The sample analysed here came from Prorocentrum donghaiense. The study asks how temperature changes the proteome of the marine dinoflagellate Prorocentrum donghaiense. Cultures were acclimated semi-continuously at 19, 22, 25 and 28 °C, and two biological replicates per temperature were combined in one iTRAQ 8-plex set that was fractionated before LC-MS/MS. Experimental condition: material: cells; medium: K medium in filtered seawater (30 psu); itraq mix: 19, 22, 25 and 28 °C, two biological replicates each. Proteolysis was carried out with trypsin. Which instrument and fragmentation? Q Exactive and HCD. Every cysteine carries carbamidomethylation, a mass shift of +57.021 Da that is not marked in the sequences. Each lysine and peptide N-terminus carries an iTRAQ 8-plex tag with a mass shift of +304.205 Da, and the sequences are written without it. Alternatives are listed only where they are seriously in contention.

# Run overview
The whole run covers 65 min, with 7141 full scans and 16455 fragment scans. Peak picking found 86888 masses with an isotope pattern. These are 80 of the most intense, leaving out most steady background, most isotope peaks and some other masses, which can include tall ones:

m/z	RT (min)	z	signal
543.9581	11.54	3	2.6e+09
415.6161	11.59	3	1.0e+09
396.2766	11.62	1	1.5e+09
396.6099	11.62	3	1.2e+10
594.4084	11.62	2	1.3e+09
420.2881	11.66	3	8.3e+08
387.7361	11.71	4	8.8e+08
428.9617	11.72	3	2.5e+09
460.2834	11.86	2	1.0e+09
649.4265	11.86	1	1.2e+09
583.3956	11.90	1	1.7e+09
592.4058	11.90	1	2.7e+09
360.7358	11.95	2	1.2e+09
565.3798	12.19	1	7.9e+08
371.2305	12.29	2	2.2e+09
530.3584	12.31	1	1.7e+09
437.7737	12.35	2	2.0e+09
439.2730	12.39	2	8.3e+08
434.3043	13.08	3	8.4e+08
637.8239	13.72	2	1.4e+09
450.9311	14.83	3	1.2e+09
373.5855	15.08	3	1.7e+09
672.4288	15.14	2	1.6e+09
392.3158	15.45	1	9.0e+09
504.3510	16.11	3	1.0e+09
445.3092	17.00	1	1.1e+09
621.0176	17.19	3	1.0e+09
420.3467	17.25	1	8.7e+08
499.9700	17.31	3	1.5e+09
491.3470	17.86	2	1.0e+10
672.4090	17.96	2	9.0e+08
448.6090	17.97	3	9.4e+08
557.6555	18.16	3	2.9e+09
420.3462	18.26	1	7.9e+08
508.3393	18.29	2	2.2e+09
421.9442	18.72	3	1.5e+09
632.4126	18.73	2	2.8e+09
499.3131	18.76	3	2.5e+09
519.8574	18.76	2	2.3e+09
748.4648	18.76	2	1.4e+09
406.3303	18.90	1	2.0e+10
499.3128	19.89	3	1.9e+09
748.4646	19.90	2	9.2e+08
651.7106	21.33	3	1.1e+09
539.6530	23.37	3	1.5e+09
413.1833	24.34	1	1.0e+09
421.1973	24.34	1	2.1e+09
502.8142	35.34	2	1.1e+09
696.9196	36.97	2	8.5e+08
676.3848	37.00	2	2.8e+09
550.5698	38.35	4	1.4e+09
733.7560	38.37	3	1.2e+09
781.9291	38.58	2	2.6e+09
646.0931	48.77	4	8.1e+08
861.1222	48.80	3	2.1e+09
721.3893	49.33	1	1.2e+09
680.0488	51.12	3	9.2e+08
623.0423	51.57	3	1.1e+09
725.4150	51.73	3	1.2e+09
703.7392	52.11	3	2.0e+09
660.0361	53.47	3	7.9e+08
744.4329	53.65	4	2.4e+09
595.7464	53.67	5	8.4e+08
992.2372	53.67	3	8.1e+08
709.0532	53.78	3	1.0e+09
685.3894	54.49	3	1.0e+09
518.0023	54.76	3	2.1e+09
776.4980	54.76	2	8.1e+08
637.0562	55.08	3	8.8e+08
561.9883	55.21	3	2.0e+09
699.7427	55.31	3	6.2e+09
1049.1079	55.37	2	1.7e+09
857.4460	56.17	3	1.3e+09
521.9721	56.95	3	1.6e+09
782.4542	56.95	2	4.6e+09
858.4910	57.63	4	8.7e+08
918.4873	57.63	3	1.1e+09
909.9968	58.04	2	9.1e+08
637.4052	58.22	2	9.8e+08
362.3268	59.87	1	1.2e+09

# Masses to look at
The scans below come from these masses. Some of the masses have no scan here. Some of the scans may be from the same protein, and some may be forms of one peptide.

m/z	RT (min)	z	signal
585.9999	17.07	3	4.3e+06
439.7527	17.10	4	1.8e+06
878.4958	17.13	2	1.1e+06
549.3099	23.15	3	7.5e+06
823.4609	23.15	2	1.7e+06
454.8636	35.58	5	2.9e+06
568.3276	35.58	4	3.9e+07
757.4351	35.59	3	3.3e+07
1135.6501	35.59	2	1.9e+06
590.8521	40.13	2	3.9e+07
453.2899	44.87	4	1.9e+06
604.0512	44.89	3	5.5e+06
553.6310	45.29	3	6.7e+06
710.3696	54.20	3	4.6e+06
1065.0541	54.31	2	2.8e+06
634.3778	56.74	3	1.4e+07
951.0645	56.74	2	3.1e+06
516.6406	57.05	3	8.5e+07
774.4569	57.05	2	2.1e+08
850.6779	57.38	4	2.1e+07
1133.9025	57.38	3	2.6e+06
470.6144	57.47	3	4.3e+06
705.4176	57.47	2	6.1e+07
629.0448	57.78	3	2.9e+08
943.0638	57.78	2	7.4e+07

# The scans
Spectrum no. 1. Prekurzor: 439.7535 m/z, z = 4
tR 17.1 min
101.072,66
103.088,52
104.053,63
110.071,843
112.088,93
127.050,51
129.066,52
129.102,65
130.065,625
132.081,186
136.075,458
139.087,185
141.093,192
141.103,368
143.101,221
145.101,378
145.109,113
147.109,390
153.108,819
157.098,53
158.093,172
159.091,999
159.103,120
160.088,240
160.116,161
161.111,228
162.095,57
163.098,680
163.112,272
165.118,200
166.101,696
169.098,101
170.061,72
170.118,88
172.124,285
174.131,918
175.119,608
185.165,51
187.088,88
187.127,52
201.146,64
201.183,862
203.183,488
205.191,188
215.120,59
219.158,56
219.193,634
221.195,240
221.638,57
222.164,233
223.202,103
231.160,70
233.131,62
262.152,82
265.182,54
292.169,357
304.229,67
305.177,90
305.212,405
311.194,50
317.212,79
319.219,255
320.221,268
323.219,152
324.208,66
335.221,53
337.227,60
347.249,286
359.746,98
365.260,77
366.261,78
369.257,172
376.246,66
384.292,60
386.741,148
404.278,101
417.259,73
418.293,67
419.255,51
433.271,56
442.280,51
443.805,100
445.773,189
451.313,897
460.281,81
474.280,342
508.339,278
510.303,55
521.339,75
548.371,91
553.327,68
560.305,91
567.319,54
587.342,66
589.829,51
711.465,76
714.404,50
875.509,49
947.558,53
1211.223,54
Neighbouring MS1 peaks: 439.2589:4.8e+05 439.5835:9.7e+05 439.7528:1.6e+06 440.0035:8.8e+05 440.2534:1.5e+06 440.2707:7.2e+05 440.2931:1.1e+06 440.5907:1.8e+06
First choice: RVSVSGGWDGK [85%]
Identified fragments: imm. R-NH3 at 112.088, imm. W at 159.091, b(1)++ at 231.160, tag ion at 305.212, b(3)++ at 324.208, b(5)++ at 417.259, b(6)++ at 445.773, y(1) at 451.313, b(7)++ at 474.280, y(2) at 508.339, b(8)++ at 567.319, b(7) at 947.558

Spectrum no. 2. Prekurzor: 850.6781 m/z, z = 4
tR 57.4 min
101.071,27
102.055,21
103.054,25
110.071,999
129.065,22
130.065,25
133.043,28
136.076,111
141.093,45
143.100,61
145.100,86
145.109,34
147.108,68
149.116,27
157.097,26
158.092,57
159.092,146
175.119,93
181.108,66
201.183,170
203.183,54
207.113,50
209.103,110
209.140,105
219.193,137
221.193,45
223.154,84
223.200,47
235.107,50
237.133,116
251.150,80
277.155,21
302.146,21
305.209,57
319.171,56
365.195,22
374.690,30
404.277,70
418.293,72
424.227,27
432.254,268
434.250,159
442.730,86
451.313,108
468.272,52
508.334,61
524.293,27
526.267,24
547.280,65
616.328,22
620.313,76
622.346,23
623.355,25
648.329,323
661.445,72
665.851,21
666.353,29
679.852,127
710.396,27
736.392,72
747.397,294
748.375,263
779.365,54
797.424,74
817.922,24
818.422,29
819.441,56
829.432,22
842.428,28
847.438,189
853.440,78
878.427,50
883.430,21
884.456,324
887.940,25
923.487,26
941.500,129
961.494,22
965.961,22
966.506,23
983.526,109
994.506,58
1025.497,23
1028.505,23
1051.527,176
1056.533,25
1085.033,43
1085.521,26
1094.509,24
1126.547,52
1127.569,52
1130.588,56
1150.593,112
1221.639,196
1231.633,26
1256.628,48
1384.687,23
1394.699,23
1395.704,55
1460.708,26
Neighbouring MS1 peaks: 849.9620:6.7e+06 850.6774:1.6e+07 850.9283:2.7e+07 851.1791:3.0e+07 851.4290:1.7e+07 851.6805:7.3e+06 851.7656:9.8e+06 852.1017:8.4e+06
First choice: EGEQVFGVAHIYASFNDTFVHVTDLSGR [99%]
Identified fragments: imm. Q at 101.071, imm. E at 102.055, imm. H at 110.071, imm. Y at 136.076, internal GV at 157.097, y(1)-NH3 at 158.092, y(1) at 175.119, internal AH-CO at 181.108, internal YA-CO at 207.113, internal AH at 209.103, internal VH-CO at 209.140, internal HI-CO at 223.154, internal YA at 235.107, internal VH at 237.133, internal HI at 251.150, internal IY at 277.155, y(3)-NH3 at 302.146, tag ion at 305.209, y(3) at 319.171, y(7)-H2O++ at 365.195, y(4) at 432.254, b(1) at 434.250, y(8)++ at 442.730, y(5) at 547.280, y(11)++ at 616.328, b(3) at 620.313, y(6) at 648.329, b(10)++ at 679.852, b(11)++ at 736.392, y(7) at 747.397, b(4) at 748.375, b(12)++ at 817.922, b(12)++ M+1 at 818.422, b(5)-H2O at 829.432, b(5) at 847.438, b(13)++ at 853.440, y(16)++ at 883.430, y(8) at 884.456, b(14)-H2O++ at 887.940, b(15)-H2O++ at 961.494, y(9)-NH3 at 966.506, y(9) at 983.526, b(6) at 994.506, b(7) at 1051.527, b(17)++ at 1085.033, b(18)-H2O++ at 1126.547, y(10) at 1130.588, b(8) at 1150.593, b(9) at 1221.639, y(11) at 1231.633, y(13) at 1460.708

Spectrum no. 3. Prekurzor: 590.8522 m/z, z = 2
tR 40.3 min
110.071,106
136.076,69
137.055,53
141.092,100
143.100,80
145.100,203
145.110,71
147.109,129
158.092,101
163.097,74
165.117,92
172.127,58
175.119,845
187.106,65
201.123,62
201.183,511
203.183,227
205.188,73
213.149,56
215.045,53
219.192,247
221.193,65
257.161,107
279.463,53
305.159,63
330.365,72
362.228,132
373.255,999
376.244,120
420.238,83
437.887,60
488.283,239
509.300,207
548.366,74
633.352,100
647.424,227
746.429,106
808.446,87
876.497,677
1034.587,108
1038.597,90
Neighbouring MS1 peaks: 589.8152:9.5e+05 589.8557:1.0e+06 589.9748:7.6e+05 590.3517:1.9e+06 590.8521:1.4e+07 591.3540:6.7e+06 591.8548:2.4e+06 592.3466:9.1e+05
First choice: no confident match

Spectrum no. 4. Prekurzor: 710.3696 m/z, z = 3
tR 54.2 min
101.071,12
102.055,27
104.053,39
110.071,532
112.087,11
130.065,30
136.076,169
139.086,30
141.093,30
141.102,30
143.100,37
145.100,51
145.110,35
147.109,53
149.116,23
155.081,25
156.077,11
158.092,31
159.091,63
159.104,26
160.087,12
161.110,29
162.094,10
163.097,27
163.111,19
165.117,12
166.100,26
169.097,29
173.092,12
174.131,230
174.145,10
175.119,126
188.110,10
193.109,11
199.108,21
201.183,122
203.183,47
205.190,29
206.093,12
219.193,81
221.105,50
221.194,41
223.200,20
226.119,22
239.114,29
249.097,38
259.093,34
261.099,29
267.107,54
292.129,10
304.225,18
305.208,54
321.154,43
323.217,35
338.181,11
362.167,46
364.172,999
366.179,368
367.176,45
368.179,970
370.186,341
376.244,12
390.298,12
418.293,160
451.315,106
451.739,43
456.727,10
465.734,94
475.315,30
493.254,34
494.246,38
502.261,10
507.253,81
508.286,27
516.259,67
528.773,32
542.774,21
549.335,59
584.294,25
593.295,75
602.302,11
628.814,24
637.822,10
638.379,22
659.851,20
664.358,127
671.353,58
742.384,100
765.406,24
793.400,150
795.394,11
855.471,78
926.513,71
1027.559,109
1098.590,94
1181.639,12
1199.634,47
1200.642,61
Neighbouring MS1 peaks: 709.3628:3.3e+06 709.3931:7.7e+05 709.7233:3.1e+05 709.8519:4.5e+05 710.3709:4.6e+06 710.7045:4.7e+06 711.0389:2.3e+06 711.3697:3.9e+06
First choice: IMN[+0.9840]EHTATALAYGIYR [99%]
Identified fragments: imm. E at 102.055, imm. M at 104.053, imm. H at 110.071, imm. R-NH3 at 112.087, imm. Y at 136.076, y(1)-NH3 at 158.092, y(1) at 175.119, internal AYG at 292.129, y(2)-NH3 at 321.154, y(2) at 338.181, a(1) at 390.298, b(1) at 418.293, b(5)-H2O++ at 456.727, b(5)++ at 465.734, b(6)-H2O++ at 507.253, y(4) at 508.286, b(6)++ at 516.259, b(7)-H2O++ at 542.774, b(2) at 549.335, b(8)-H2O++ at 593.295, b(8)++ at 602.302, b(9)-H2O++ at 628.814, b(9)++ at 637.822, y(12)-H2O++ at 659.851, b(3) at 664.358, y(5) at 671.353, y(6) at 742.384, a(4) at 765.406, b(4) at 793.400, y(7) at 855.471, y(8) at 926.513, y(9) at 1027.559, y(10) at 1098.590, y(11)-H2O at 1181.639, y(11) at 1199.634, y(11) M+1 at 1200.642

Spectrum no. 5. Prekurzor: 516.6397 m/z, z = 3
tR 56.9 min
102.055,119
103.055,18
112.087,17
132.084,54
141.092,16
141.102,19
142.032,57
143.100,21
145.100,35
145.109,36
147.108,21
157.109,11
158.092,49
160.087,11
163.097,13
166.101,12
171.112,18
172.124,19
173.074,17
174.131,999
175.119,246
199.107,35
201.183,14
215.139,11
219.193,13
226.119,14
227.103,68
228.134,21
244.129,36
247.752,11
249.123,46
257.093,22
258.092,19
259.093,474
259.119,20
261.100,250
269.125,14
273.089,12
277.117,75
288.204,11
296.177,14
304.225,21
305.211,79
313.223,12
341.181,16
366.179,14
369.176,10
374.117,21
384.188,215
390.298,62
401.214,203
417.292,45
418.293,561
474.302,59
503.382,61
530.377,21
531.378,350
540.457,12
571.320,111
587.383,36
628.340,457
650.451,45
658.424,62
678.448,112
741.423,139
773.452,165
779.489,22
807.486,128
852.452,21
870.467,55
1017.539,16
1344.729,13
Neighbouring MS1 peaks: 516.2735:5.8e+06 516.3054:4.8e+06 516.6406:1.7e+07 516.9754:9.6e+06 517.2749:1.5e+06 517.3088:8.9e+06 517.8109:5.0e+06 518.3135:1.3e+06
First choice: LIFELGGLPER [55%]; or LLFELGGLPER [40%]
The I/L forms fit the peaks equally well.
Identified fragments (best match): imm. E at 102.055, imm. R-NH3 at 112.087, y(1)-H2O at 157.109, y(1)-NH3 at 158.092, internal LG at 171.112, y(1) at 175.119, internal PE-CO at 199.107, internal PE at 227.103, internal LGG at 228.134, internal FE-CO at 249.123, internal FE at 277.117, tag ion at 305.211, y(3)-NH3 at 384.188, a(1) at 390.298, y(3) at 401.214, b(1) at 418.293, a(2) at 503.382, b(2) at 531.378, y(5) at 571.320, y(6) at 628.340, a(3) at 650.451, b(3) at 678.448, y(7) at 741.423, b(4) at 807.486, y(8)-H2O at 852.452, y(8) at 870.467, y(9) at 1017.539

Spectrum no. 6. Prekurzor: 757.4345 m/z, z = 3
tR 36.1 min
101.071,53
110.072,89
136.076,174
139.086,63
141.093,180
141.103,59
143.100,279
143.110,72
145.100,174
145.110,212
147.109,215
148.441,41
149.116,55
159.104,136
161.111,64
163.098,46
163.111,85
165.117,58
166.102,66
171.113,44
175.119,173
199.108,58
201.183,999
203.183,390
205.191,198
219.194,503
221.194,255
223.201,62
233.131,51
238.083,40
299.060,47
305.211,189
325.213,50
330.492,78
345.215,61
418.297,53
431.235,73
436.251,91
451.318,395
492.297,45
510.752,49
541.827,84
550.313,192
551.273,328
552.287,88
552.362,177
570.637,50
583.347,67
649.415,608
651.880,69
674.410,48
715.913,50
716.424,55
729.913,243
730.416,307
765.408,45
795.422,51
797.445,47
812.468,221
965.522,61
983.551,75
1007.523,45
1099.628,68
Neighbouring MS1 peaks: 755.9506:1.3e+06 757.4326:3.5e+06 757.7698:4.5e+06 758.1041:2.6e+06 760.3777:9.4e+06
First choice: MDKVTFQYPTK [99%]
Identified fragments: imm. Q at 101.071, imm. Y at 136.076, tag ion at 305.211, y(3)++ at 325.213, b(1) at 436.251, y(1) at 451.318, b(3)++ at 492.297, b(4)++ at 541.827, b(2) at 551.273, y(2) at 552.362, b(5)-H2O++ at 583.347, y(3) at 649.415, b(7)++ at 729.913, b(7)++ M+1 at 730.416, y(4) at 812.468

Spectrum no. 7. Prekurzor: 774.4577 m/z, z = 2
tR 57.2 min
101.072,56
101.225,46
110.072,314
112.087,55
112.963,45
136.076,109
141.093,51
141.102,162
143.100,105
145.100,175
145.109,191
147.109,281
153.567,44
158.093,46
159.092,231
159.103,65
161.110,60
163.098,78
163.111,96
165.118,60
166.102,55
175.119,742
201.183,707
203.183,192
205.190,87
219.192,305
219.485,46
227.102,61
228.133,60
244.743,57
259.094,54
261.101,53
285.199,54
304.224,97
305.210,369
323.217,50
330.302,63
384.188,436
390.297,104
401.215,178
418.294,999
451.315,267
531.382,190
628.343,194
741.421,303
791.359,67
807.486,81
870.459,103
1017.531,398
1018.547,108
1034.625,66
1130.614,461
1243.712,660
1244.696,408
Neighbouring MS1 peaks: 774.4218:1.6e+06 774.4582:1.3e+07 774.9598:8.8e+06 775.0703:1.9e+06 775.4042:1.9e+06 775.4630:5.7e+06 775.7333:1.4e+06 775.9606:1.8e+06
First choice: LIFELGGLPER [55%]; or LLFELGGLPER [40%]
The I/L forms fit the peaks equally well.
Identified fragments (best match): imm. R-NH3 at 112.087, y(1)-NH3 at 158.093, y(1) at 175.119, internal PE at 227.102, internal LGG at 228.133, tag ion at 305.210, y(3)-NH3 at 384.188, a(1) at 390.297, y(3) at 401.215, b(1) at 418.294, b(2) at 531.382, y(6) at 628.343, y(7) at 741.421, b(4) at 807.486, y(8) at 870.459, y(9) at 1017.531, b(7) at 1034.625, y(10) at 1130.614

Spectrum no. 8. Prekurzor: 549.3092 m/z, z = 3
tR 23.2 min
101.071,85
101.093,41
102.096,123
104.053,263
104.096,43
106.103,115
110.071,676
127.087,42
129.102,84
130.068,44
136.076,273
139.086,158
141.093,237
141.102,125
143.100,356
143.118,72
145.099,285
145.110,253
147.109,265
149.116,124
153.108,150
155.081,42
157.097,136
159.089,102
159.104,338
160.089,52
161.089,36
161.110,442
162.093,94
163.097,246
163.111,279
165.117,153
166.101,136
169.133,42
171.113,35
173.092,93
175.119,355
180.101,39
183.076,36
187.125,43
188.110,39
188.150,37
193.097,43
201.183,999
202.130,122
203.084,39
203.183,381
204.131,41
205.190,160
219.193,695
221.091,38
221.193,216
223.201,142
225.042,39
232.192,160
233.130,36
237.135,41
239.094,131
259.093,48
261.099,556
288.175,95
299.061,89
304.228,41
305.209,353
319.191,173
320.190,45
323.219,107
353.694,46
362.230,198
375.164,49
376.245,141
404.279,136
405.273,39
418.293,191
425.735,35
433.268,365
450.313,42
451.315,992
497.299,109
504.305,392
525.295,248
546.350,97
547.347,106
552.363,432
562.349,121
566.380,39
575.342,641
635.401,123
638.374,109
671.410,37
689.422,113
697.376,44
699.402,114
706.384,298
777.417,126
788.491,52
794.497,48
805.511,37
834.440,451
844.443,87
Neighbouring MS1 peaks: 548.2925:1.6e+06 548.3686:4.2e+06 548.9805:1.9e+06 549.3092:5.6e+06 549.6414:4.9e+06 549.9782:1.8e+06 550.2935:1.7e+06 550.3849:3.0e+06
First choice: QAAMAGLM[+15.9949]TK [99%]
Identified fragments: imm. Q at 101.071, imm. M at 104.053, tag ion at 305.209, a(1) at 405.273, b(1) at 433.268, y(1) at 451.315, b(2) at 504.305, a(3) at 547.347, y(2) at 552.363, b(3) at 575.342, y(3)-CH4SO at 635.401, y(3) at 699.402, b(4) at 706.384, b(5) at 777.417, b(6) at 834.440

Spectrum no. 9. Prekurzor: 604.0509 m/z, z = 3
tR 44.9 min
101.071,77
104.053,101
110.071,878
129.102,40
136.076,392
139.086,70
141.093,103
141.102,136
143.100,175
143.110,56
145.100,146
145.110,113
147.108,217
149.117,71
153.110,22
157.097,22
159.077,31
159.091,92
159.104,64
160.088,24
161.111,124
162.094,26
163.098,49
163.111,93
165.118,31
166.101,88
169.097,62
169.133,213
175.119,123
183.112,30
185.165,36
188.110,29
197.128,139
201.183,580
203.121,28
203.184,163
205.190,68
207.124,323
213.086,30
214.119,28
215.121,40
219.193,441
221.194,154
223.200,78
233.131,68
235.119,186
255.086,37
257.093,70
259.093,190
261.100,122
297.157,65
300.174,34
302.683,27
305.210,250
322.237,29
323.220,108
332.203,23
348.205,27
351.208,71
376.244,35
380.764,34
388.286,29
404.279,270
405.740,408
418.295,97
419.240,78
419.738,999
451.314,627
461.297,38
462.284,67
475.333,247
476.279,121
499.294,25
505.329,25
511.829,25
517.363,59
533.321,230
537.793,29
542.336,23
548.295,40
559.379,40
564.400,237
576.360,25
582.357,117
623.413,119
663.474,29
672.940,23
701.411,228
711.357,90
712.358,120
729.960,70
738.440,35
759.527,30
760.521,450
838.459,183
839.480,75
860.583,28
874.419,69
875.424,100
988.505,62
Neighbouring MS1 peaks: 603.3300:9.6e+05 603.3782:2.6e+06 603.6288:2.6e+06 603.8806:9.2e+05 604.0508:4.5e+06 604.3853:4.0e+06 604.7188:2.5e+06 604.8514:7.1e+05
First choice: DLAPHLVPVLK [95%]
Identified fragments: imm. H at 110.071, tag ion at 305.210, internal PHL at 348.205, y(4)++ at 380.764, internal LAPH at 419.240, b(5)++ at 419.738, y(1) at 451.314, b(6)++ at 476.279, a(2) at 505.329, b(2) at 533.321, y(2) at 564.400, a(3) at 576.360, y(3) at 663.474, b(4) at 701.411, y(4) at 760.521

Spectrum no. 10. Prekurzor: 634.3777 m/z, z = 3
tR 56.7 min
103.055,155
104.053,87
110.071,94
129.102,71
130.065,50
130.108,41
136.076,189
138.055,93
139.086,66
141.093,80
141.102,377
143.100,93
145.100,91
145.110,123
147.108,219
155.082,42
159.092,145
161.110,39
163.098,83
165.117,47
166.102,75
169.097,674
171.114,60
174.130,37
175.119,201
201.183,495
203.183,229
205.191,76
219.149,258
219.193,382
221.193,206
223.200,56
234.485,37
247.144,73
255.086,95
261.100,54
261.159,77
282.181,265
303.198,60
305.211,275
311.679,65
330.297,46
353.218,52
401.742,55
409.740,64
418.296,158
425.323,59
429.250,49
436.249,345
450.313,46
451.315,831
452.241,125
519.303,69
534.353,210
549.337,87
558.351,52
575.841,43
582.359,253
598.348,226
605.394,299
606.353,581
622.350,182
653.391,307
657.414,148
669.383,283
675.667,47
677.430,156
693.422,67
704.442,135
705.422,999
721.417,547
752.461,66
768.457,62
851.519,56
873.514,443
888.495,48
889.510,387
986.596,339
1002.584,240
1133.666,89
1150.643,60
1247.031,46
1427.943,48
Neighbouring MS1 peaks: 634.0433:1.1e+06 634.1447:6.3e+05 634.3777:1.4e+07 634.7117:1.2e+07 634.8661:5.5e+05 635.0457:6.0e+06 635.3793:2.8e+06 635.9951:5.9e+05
First choice: MLGVPALFVAM[+15.9949]K [99%]
Identified fragments: imm. M at 104.053, internal PAL at 282.181, tag ion at 305.211, internal PALF at 429.250, b(1) at 436.249, y(1) at 451.315, y(2)-CH4SO at 534.353, b(2) at 549.337, y(2) at 598.348, b(3) at 606.353, y(3) at 669.383, a(4) at 677.430, b(4) at 705.422, y(4) at 768.457, y(5)-CH4SO at 851.519, b(6) at 873.514, b(7) at 986.596, b(8) at 1133.666

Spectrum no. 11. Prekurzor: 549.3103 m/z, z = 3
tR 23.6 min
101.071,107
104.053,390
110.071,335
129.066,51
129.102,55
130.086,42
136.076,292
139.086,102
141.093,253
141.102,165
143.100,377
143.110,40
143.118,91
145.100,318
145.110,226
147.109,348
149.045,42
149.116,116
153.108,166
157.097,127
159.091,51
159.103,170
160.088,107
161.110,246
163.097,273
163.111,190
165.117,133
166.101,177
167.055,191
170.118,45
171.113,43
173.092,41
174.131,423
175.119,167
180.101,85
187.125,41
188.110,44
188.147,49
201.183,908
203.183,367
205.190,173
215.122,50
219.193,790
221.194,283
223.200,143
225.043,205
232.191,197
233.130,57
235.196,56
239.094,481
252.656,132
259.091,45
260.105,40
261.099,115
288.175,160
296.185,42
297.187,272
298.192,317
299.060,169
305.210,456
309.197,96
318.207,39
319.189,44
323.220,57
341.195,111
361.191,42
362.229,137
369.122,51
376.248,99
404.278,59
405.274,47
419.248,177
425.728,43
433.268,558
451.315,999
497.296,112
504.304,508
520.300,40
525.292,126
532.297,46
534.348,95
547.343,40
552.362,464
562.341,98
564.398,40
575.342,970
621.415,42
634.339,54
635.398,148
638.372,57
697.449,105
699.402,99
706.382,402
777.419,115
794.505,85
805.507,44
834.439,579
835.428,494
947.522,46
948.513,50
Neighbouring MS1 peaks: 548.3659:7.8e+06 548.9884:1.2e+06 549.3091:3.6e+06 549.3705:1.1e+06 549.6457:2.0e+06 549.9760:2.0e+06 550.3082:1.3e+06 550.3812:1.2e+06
Same precursor as scan 8 and at about the same time. Shared peaks include that scan's b(2), b(3), b(4), b(5), b(6), y(1), y(2) and y(3).
First choice: QAAMAGLM[+15.9949]TK [99%]
Identified fragments: imm. Q at 101.071, imm. M at 104.053, internal MAG at 260.105, tag ion at 305.210, y(3)-H2O++ at 341.195, a(1) at 405.274, b(1) at 433.268, y(1) at 451.315, b(2) at 504.304, y(2)-H2O at 534.348, a(3) at 547.343, y(2) at 552.362, b(3) at 575.342, y(3)-CH4SO at 635.398, y(3) at 699.402, b(4) at 706.382, b(5) at 777.419, y(5)-CH4SO at 805.507, b(6) at 834.439, b(7) at 947.522

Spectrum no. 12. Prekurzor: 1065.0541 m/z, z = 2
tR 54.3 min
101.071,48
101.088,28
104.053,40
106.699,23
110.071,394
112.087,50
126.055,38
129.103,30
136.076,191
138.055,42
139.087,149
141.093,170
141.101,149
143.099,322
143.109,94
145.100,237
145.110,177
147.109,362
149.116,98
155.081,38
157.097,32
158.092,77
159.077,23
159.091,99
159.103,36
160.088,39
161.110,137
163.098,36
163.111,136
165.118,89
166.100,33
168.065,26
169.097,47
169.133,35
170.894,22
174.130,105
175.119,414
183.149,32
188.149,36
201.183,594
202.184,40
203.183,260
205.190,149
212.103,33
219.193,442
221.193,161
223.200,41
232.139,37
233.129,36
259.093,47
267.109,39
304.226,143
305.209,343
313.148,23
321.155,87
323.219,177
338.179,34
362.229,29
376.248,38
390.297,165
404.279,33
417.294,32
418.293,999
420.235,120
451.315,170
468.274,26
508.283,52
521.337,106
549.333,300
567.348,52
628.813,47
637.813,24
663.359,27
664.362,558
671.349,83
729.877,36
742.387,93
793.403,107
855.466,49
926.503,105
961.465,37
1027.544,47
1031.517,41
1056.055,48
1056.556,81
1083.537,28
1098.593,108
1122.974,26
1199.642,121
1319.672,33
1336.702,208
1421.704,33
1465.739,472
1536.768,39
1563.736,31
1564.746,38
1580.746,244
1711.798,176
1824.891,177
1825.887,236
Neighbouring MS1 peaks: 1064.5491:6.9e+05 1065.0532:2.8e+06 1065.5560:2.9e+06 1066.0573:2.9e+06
Same neutral mass as scan 4, in a different charge state and at about the same time. Recurring here: that scan's y(4), y(5), y(6), y(7), y(8), y(9), y(10) and y(11).
First choice: IMN[+0.9840]EHTATALAYGIYR [99%]
Identified fragments: imm. M at 104.053, imm. H at 110.071, imm. R-NH3 at 112.087, imm. Y at 136.076, y(1)-NH3 at 158.092, y(1) at 175.119, internal EH at 267.109, tag ion at 305.209, y(2)-NH3 at 321.155, y(2) at 338.179, a(1) at 390.297, b(1) at 418.293, y(4) at 508.283, a(2) at 521.337, b(2) at 549.333, b(9)-H2O++ at 628.813, b(9)++ at 637.813, b(3) at 664.362, y(5) at 671.349, b(11)++ at 729.877, y(6) at 742.387, b(4) at 793.403, y(7) at 855.466, y(8) at 926.503, y(9) at 1027.544, b(6) at 1031.517, prec-H2O++ at 1056.055, prec-NH3++ at 1056.556, y(10) at 1098.593, y(11) at 1199.642, y(12)-NH3 at 1319.672, y(12) at 1336.702, y(13) at 1465.739, y(14)-NH3 at 1563.736, y(14)-NH3 M+1 at 1564.746, y(14) at 1580.746, y(15) at 1711.798

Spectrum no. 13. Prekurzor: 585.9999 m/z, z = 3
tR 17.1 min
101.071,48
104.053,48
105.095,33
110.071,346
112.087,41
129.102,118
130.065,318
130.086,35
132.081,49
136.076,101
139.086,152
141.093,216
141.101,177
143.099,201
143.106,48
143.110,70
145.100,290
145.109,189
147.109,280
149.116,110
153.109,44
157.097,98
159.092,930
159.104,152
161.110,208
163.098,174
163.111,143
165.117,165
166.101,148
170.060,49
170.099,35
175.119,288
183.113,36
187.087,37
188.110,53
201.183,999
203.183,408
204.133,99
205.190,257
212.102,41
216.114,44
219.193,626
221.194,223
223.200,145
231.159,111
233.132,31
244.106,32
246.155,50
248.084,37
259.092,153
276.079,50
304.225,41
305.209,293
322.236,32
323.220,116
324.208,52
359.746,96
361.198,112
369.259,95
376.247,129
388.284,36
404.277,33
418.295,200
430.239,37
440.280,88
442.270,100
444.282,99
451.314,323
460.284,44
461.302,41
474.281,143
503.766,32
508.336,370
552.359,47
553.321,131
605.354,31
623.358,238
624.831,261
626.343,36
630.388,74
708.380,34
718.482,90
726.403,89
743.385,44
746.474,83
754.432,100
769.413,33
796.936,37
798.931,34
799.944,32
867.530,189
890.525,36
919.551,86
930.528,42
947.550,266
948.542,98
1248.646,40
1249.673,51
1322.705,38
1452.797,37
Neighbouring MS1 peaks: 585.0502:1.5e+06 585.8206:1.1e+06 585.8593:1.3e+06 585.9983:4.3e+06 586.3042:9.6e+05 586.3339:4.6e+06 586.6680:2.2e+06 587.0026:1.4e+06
The same neutral mass as scan 1, in a different charge state and at about the same time. The peaks in common include scan 1's b(1)++, b(3)++, b(7), b(7)++, y(1) and y(2).
First choice: RVSVSGGWDGK [90%]
Identified fragments: imm. R-NH3 at 112.087, imm. W at 159.092, b(1)++ at 231.159, y(2)-NH3++ at 246.155, tag ion at 305.209, b(3)++ at 324.208, y(1) at 451.314, b(7)++ at 474.281, y(2) at 508.336, y(3)-H2O at 605.354, y(3) at 623.358, b(9)++ at 624.831, b(3)-NH3 at 630.388, a(4) at 718.482, b(4) at 746.474, b(6) at 890.525, a(7) at 919.551, b(7)-NH3 at 930.528, b(7) at 947.550, b(9) at 1248.646

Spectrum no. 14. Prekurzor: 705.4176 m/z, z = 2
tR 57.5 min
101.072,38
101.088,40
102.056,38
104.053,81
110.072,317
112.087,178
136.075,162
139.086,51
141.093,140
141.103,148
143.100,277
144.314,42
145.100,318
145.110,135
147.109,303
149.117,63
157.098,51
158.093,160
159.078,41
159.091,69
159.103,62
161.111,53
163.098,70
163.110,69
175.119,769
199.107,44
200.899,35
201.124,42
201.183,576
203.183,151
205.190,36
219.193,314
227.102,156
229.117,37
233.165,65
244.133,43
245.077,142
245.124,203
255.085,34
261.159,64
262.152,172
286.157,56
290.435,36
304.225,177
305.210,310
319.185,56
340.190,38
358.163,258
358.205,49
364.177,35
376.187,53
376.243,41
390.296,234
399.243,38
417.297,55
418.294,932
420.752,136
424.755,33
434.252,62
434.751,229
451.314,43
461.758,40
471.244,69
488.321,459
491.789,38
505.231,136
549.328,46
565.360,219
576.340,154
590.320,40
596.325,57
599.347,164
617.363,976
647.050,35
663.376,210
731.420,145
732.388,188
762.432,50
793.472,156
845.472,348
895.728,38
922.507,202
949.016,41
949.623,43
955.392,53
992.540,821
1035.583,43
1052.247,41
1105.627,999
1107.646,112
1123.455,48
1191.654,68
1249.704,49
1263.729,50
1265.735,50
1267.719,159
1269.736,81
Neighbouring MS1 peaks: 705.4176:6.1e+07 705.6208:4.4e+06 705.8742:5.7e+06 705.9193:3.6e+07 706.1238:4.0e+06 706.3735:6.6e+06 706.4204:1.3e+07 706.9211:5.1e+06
First choice: IFLDELLSR [99%]
Identified fragments: imm. E at 102.056, imm. R-NH3 at 112.087, y(1)-NH3 at 158.093, y(1) at 175.119, internal LS at 201.124, internal LD at 229.117, internal FL-CO at 233.165, internal DE at 245.077, y(2)-NH3 at 245.124, internal FL at 261.159, y(2) at 262.152, tag ion at 305.210, internal LDE at 358.163, y(3)-NH3 at 358.205, internal FLD at 376.187, a(1) at 390.296, b(1) at 418.294, internal LDEL at 471.244, y(4) at 488.321, internal FLDE at 505.231, b(2) at 565.360, y(5)-H2O at 599.347, y(5) at 617.363, y(6) at 732.388, b(4) at 793.472, y(7) at 845.472, b(5) at 922.507, y(8) at 992.540, b(6) at 1035.583

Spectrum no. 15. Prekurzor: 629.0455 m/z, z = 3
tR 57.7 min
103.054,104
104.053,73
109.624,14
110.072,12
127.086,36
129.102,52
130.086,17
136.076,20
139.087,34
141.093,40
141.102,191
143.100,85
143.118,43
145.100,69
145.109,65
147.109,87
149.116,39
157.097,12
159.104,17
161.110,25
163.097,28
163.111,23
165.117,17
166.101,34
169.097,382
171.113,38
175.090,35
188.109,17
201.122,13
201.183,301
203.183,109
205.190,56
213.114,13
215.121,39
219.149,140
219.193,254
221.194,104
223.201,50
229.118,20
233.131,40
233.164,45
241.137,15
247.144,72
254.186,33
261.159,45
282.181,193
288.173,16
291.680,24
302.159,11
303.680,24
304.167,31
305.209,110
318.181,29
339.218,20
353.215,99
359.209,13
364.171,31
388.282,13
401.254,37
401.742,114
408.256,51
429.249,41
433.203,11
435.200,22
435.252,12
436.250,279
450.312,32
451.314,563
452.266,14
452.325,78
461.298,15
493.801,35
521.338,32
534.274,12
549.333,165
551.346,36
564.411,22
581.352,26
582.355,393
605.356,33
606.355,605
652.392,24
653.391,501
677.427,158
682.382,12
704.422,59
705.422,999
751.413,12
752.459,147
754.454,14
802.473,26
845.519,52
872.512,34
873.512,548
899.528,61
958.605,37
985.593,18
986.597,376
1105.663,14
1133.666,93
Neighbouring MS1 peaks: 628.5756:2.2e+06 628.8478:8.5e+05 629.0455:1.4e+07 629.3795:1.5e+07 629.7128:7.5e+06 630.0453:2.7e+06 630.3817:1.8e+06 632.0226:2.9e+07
Relative to scan 10, this peptide measures about 16.00 Da lighter. The peaks in common include that scan's b(1), b(2), b(3), b(4), b(6), b(7), b(8) and y(1). Shifted by that mass: scan 10's y(2) to 582.355, y(3) to 653.391, y(4) to 752.459.
First choice: MLGVPALFVAMK [99%]
Identified fragments: imm. M at 104.053, internal GV-CO at 129.102, internal PA-CO at 141.102, internal LG-CO at 143.118, internal GV at 157.097, internal PA at 169.097, internal LG at 171.113, internal FV-CO at 219.149, internal LF-CO at 233.164, internal FV at 247.144, internal LF at 261.159, internal PAL at 282.181, y(2)++ at 291.680, tag ion at 305.209, internal FVA at 318.181, a(1) at 408.256, internal PALF at 429.249, b(1) at 436.250, y(1) at 451.314, a(2) at 521.338, b(2) at 549.333, y(2) at 582.355, b(3) at 606.355, y(3) at 653.391, a(4) at 677.427, b(4) at 705.422, y(4) at 752.459, b(5) at 802.473, a(6) at 845.519, b(6) at 873.512, y(5) at 899.528, a(7) at 958.605, b(7) at 986.597, a(8) at 1105.663, b(8) at 1133.666

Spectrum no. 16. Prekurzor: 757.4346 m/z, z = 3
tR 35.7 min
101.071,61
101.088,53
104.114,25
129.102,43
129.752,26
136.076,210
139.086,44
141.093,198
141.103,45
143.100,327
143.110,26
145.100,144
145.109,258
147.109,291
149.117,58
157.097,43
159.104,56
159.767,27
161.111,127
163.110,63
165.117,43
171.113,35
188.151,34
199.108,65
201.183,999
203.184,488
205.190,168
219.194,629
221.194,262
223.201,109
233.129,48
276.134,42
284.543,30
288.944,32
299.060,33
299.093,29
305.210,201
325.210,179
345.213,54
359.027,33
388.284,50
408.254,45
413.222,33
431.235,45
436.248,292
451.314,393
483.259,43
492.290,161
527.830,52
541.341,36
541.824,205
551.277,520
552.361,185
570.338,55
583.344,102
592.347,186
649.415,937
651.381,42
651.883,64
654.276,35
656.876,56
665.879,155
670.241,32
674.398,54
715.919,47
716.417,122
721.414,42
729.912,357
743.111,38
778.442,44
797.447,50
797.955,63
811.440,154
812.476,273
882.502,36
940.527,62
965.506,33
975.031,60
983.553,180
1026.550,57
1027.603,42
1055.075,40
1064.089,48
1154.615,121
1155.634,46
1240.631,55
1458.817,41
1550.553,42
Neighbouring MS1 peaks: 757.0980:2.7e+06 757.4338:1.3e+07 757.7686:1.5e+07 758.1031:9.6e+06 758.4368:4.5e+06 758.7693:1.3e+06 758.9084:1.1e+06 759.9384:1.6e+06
Same precursor as scan 6 and at about the same time. The peaks in common include scan 6's b(3)++, b(4)++, b(7)++, y(1), y(2), y(3), y(3)++ and y(4).
First choice: MDKVTFQYPTK [99%]
Identified fragments: imm. Q at 101.071, imm. Y at 136.076, tag ion at 305.210, y(3)++ at 325.210, a(1) at 408.254, b(1) at 436.248, y(1) at 451.314, b(3)++ at 492.290, b(4)++ at 541.824, b(2) at 551.277, y(2) at 552.361, b(5)-H2O++ at 583.344, b(5)++ at 592.347, y(3) at 649.415, b(6)-H2O++ at 656.876, b(6)++ at 665.879, b(7)++ at 729.912, b(8)++ at 811.440, y(4) at 812.476, y(5) at 940.527, b(7) at 1458.817

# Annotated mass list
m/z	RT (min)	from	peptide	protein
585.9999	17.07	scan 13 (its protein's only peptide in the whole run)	RVSVSGGWDGK	YdbS-like PH domain-containing protein (A0ABN9UEN1) (rests on one peptide)
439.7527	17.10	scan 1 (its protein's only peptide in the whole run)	RVSVSGGWDGK	YdbS-like PH domain-containing protein (A0ABN9UEN1) (rests on one peptide)
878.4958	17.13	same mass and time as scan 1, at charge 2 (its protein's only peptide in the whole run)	RVSVSGGWDGK	YdbS-like PH domain-containing protein (A0ABN9UEN1) (rests on one peptide)
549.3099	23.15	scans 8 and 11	QAAMAGLM[+15.9949]TK	ABC transporter domain-containing protein (A0ABN9RVK7)
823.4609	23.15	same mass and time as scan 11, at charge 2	QAAMAGLM[+15.9949]TK	ABC transporter domain-containing protein (A0ABN9RVK7)
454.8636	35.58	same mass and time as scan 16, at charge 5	MDKVTFQYPTK	ABC transporter domain-containing protein (A0ABN9RVK7)
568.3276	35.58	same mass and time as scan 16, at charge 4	MDKVTFQYPTK	ABC transporter domain-containing protein (A0ABN9RVK7)
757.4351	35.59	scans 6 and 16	MDKVTFQYPTK	ABC transporter domain-containing protein (A0ABN9RVK7)
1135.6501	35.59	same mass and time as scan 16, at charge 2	MDKVTFQYPTK	ABC transporter domain-containing protein (A0ABN9RVK7)
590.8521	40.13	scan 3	unknown	-
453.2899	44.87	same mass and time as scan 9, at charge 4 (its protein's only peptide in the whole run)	DLAPHLVPVLK	Uncharacterized protein (A0ABN9T3B0) (rests on one peptide)
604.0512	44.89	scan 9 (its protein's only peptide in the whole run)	DLAPHLVPVLK	Uncharacterized protein (A0ABN9T3B0) (rests on one peptide)
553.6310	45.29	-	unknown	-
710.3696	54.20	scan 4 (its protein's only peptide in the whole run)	IMN[+0.9840]EHTATALAYGIYR	Heat shock protein 70 (A0ABN9XKM0) (rests on one peptide)
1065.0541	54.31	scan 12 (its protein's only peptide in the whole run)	IMN[+0.9840]EHTATALAYGIYR	Heat shock protein 70 (A0ABN9XKM0) (rests on one peptide)
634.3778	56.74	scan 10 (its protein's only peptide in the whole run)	MLGVPALFVAM[+15.9949]K	Uncharacterized protein (A0ABN9REC6) (rests on one peptide)
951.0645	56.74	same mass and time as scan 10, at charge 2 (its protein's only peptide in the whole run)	MLGVPALFVAM[+15.9949]K	Uncharacterized protein (A0ABN9REC6) (rests on one peptide)
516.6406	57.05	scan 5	LIFELGGLPER (I or L uncertain)	Tr-type G domain-containing protein (A0ABN9TWG1)
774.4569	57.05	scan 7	LIFELGGLPER (I or L uncertain)	Tr-type G domain-containing protein (A0ABN9TWG1)
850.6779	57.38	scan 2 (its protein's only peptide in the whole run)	EGEQVFGVAHIYASFNDTFVHVTDLSGR	40S ribosomal protein S14 (A0ABN9UY98) (rests on one peptide)
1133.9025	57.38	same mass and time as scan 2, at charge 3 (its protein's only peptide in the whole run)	EGEQVFGVAHIYASFNDTFVHVTDLSGR	40S ribosomal protein S14 (A0ABN9UY98) (rests on one peptide)
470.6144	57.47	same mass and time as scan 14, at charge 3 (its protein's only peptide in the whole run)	IFLDELLSR	Rhodanese domain-containing protein (A0ABN9TXI8) (rests on one peptide)
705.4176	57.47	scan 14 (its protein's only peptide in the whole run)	IFLDELLSR	Rhodanese domain-containing protein (A0ABN9TXI8) (rests on one peptide)
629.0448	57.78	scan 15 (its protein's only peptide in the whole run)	MLGVPALFVAMK	Uncharacterized protein (A0ABN9REC6) (rests on one peptide)
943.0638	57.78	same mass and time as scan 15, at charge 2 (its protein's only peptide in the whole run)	MLGVPALFVAMK	Uncharacterized protein (A0ABN9REC6) (rests on one peptide)

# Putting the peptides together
- Scans 6, 8, 11 and 16: 2 peptides of ABC transporter domain-containing protein (PCOR1329_LOCUS23944, A0ABN9RVK7, Prorocentrum cordatum). These scans cover residues 640-650 and 844-853 of its 1042 residues.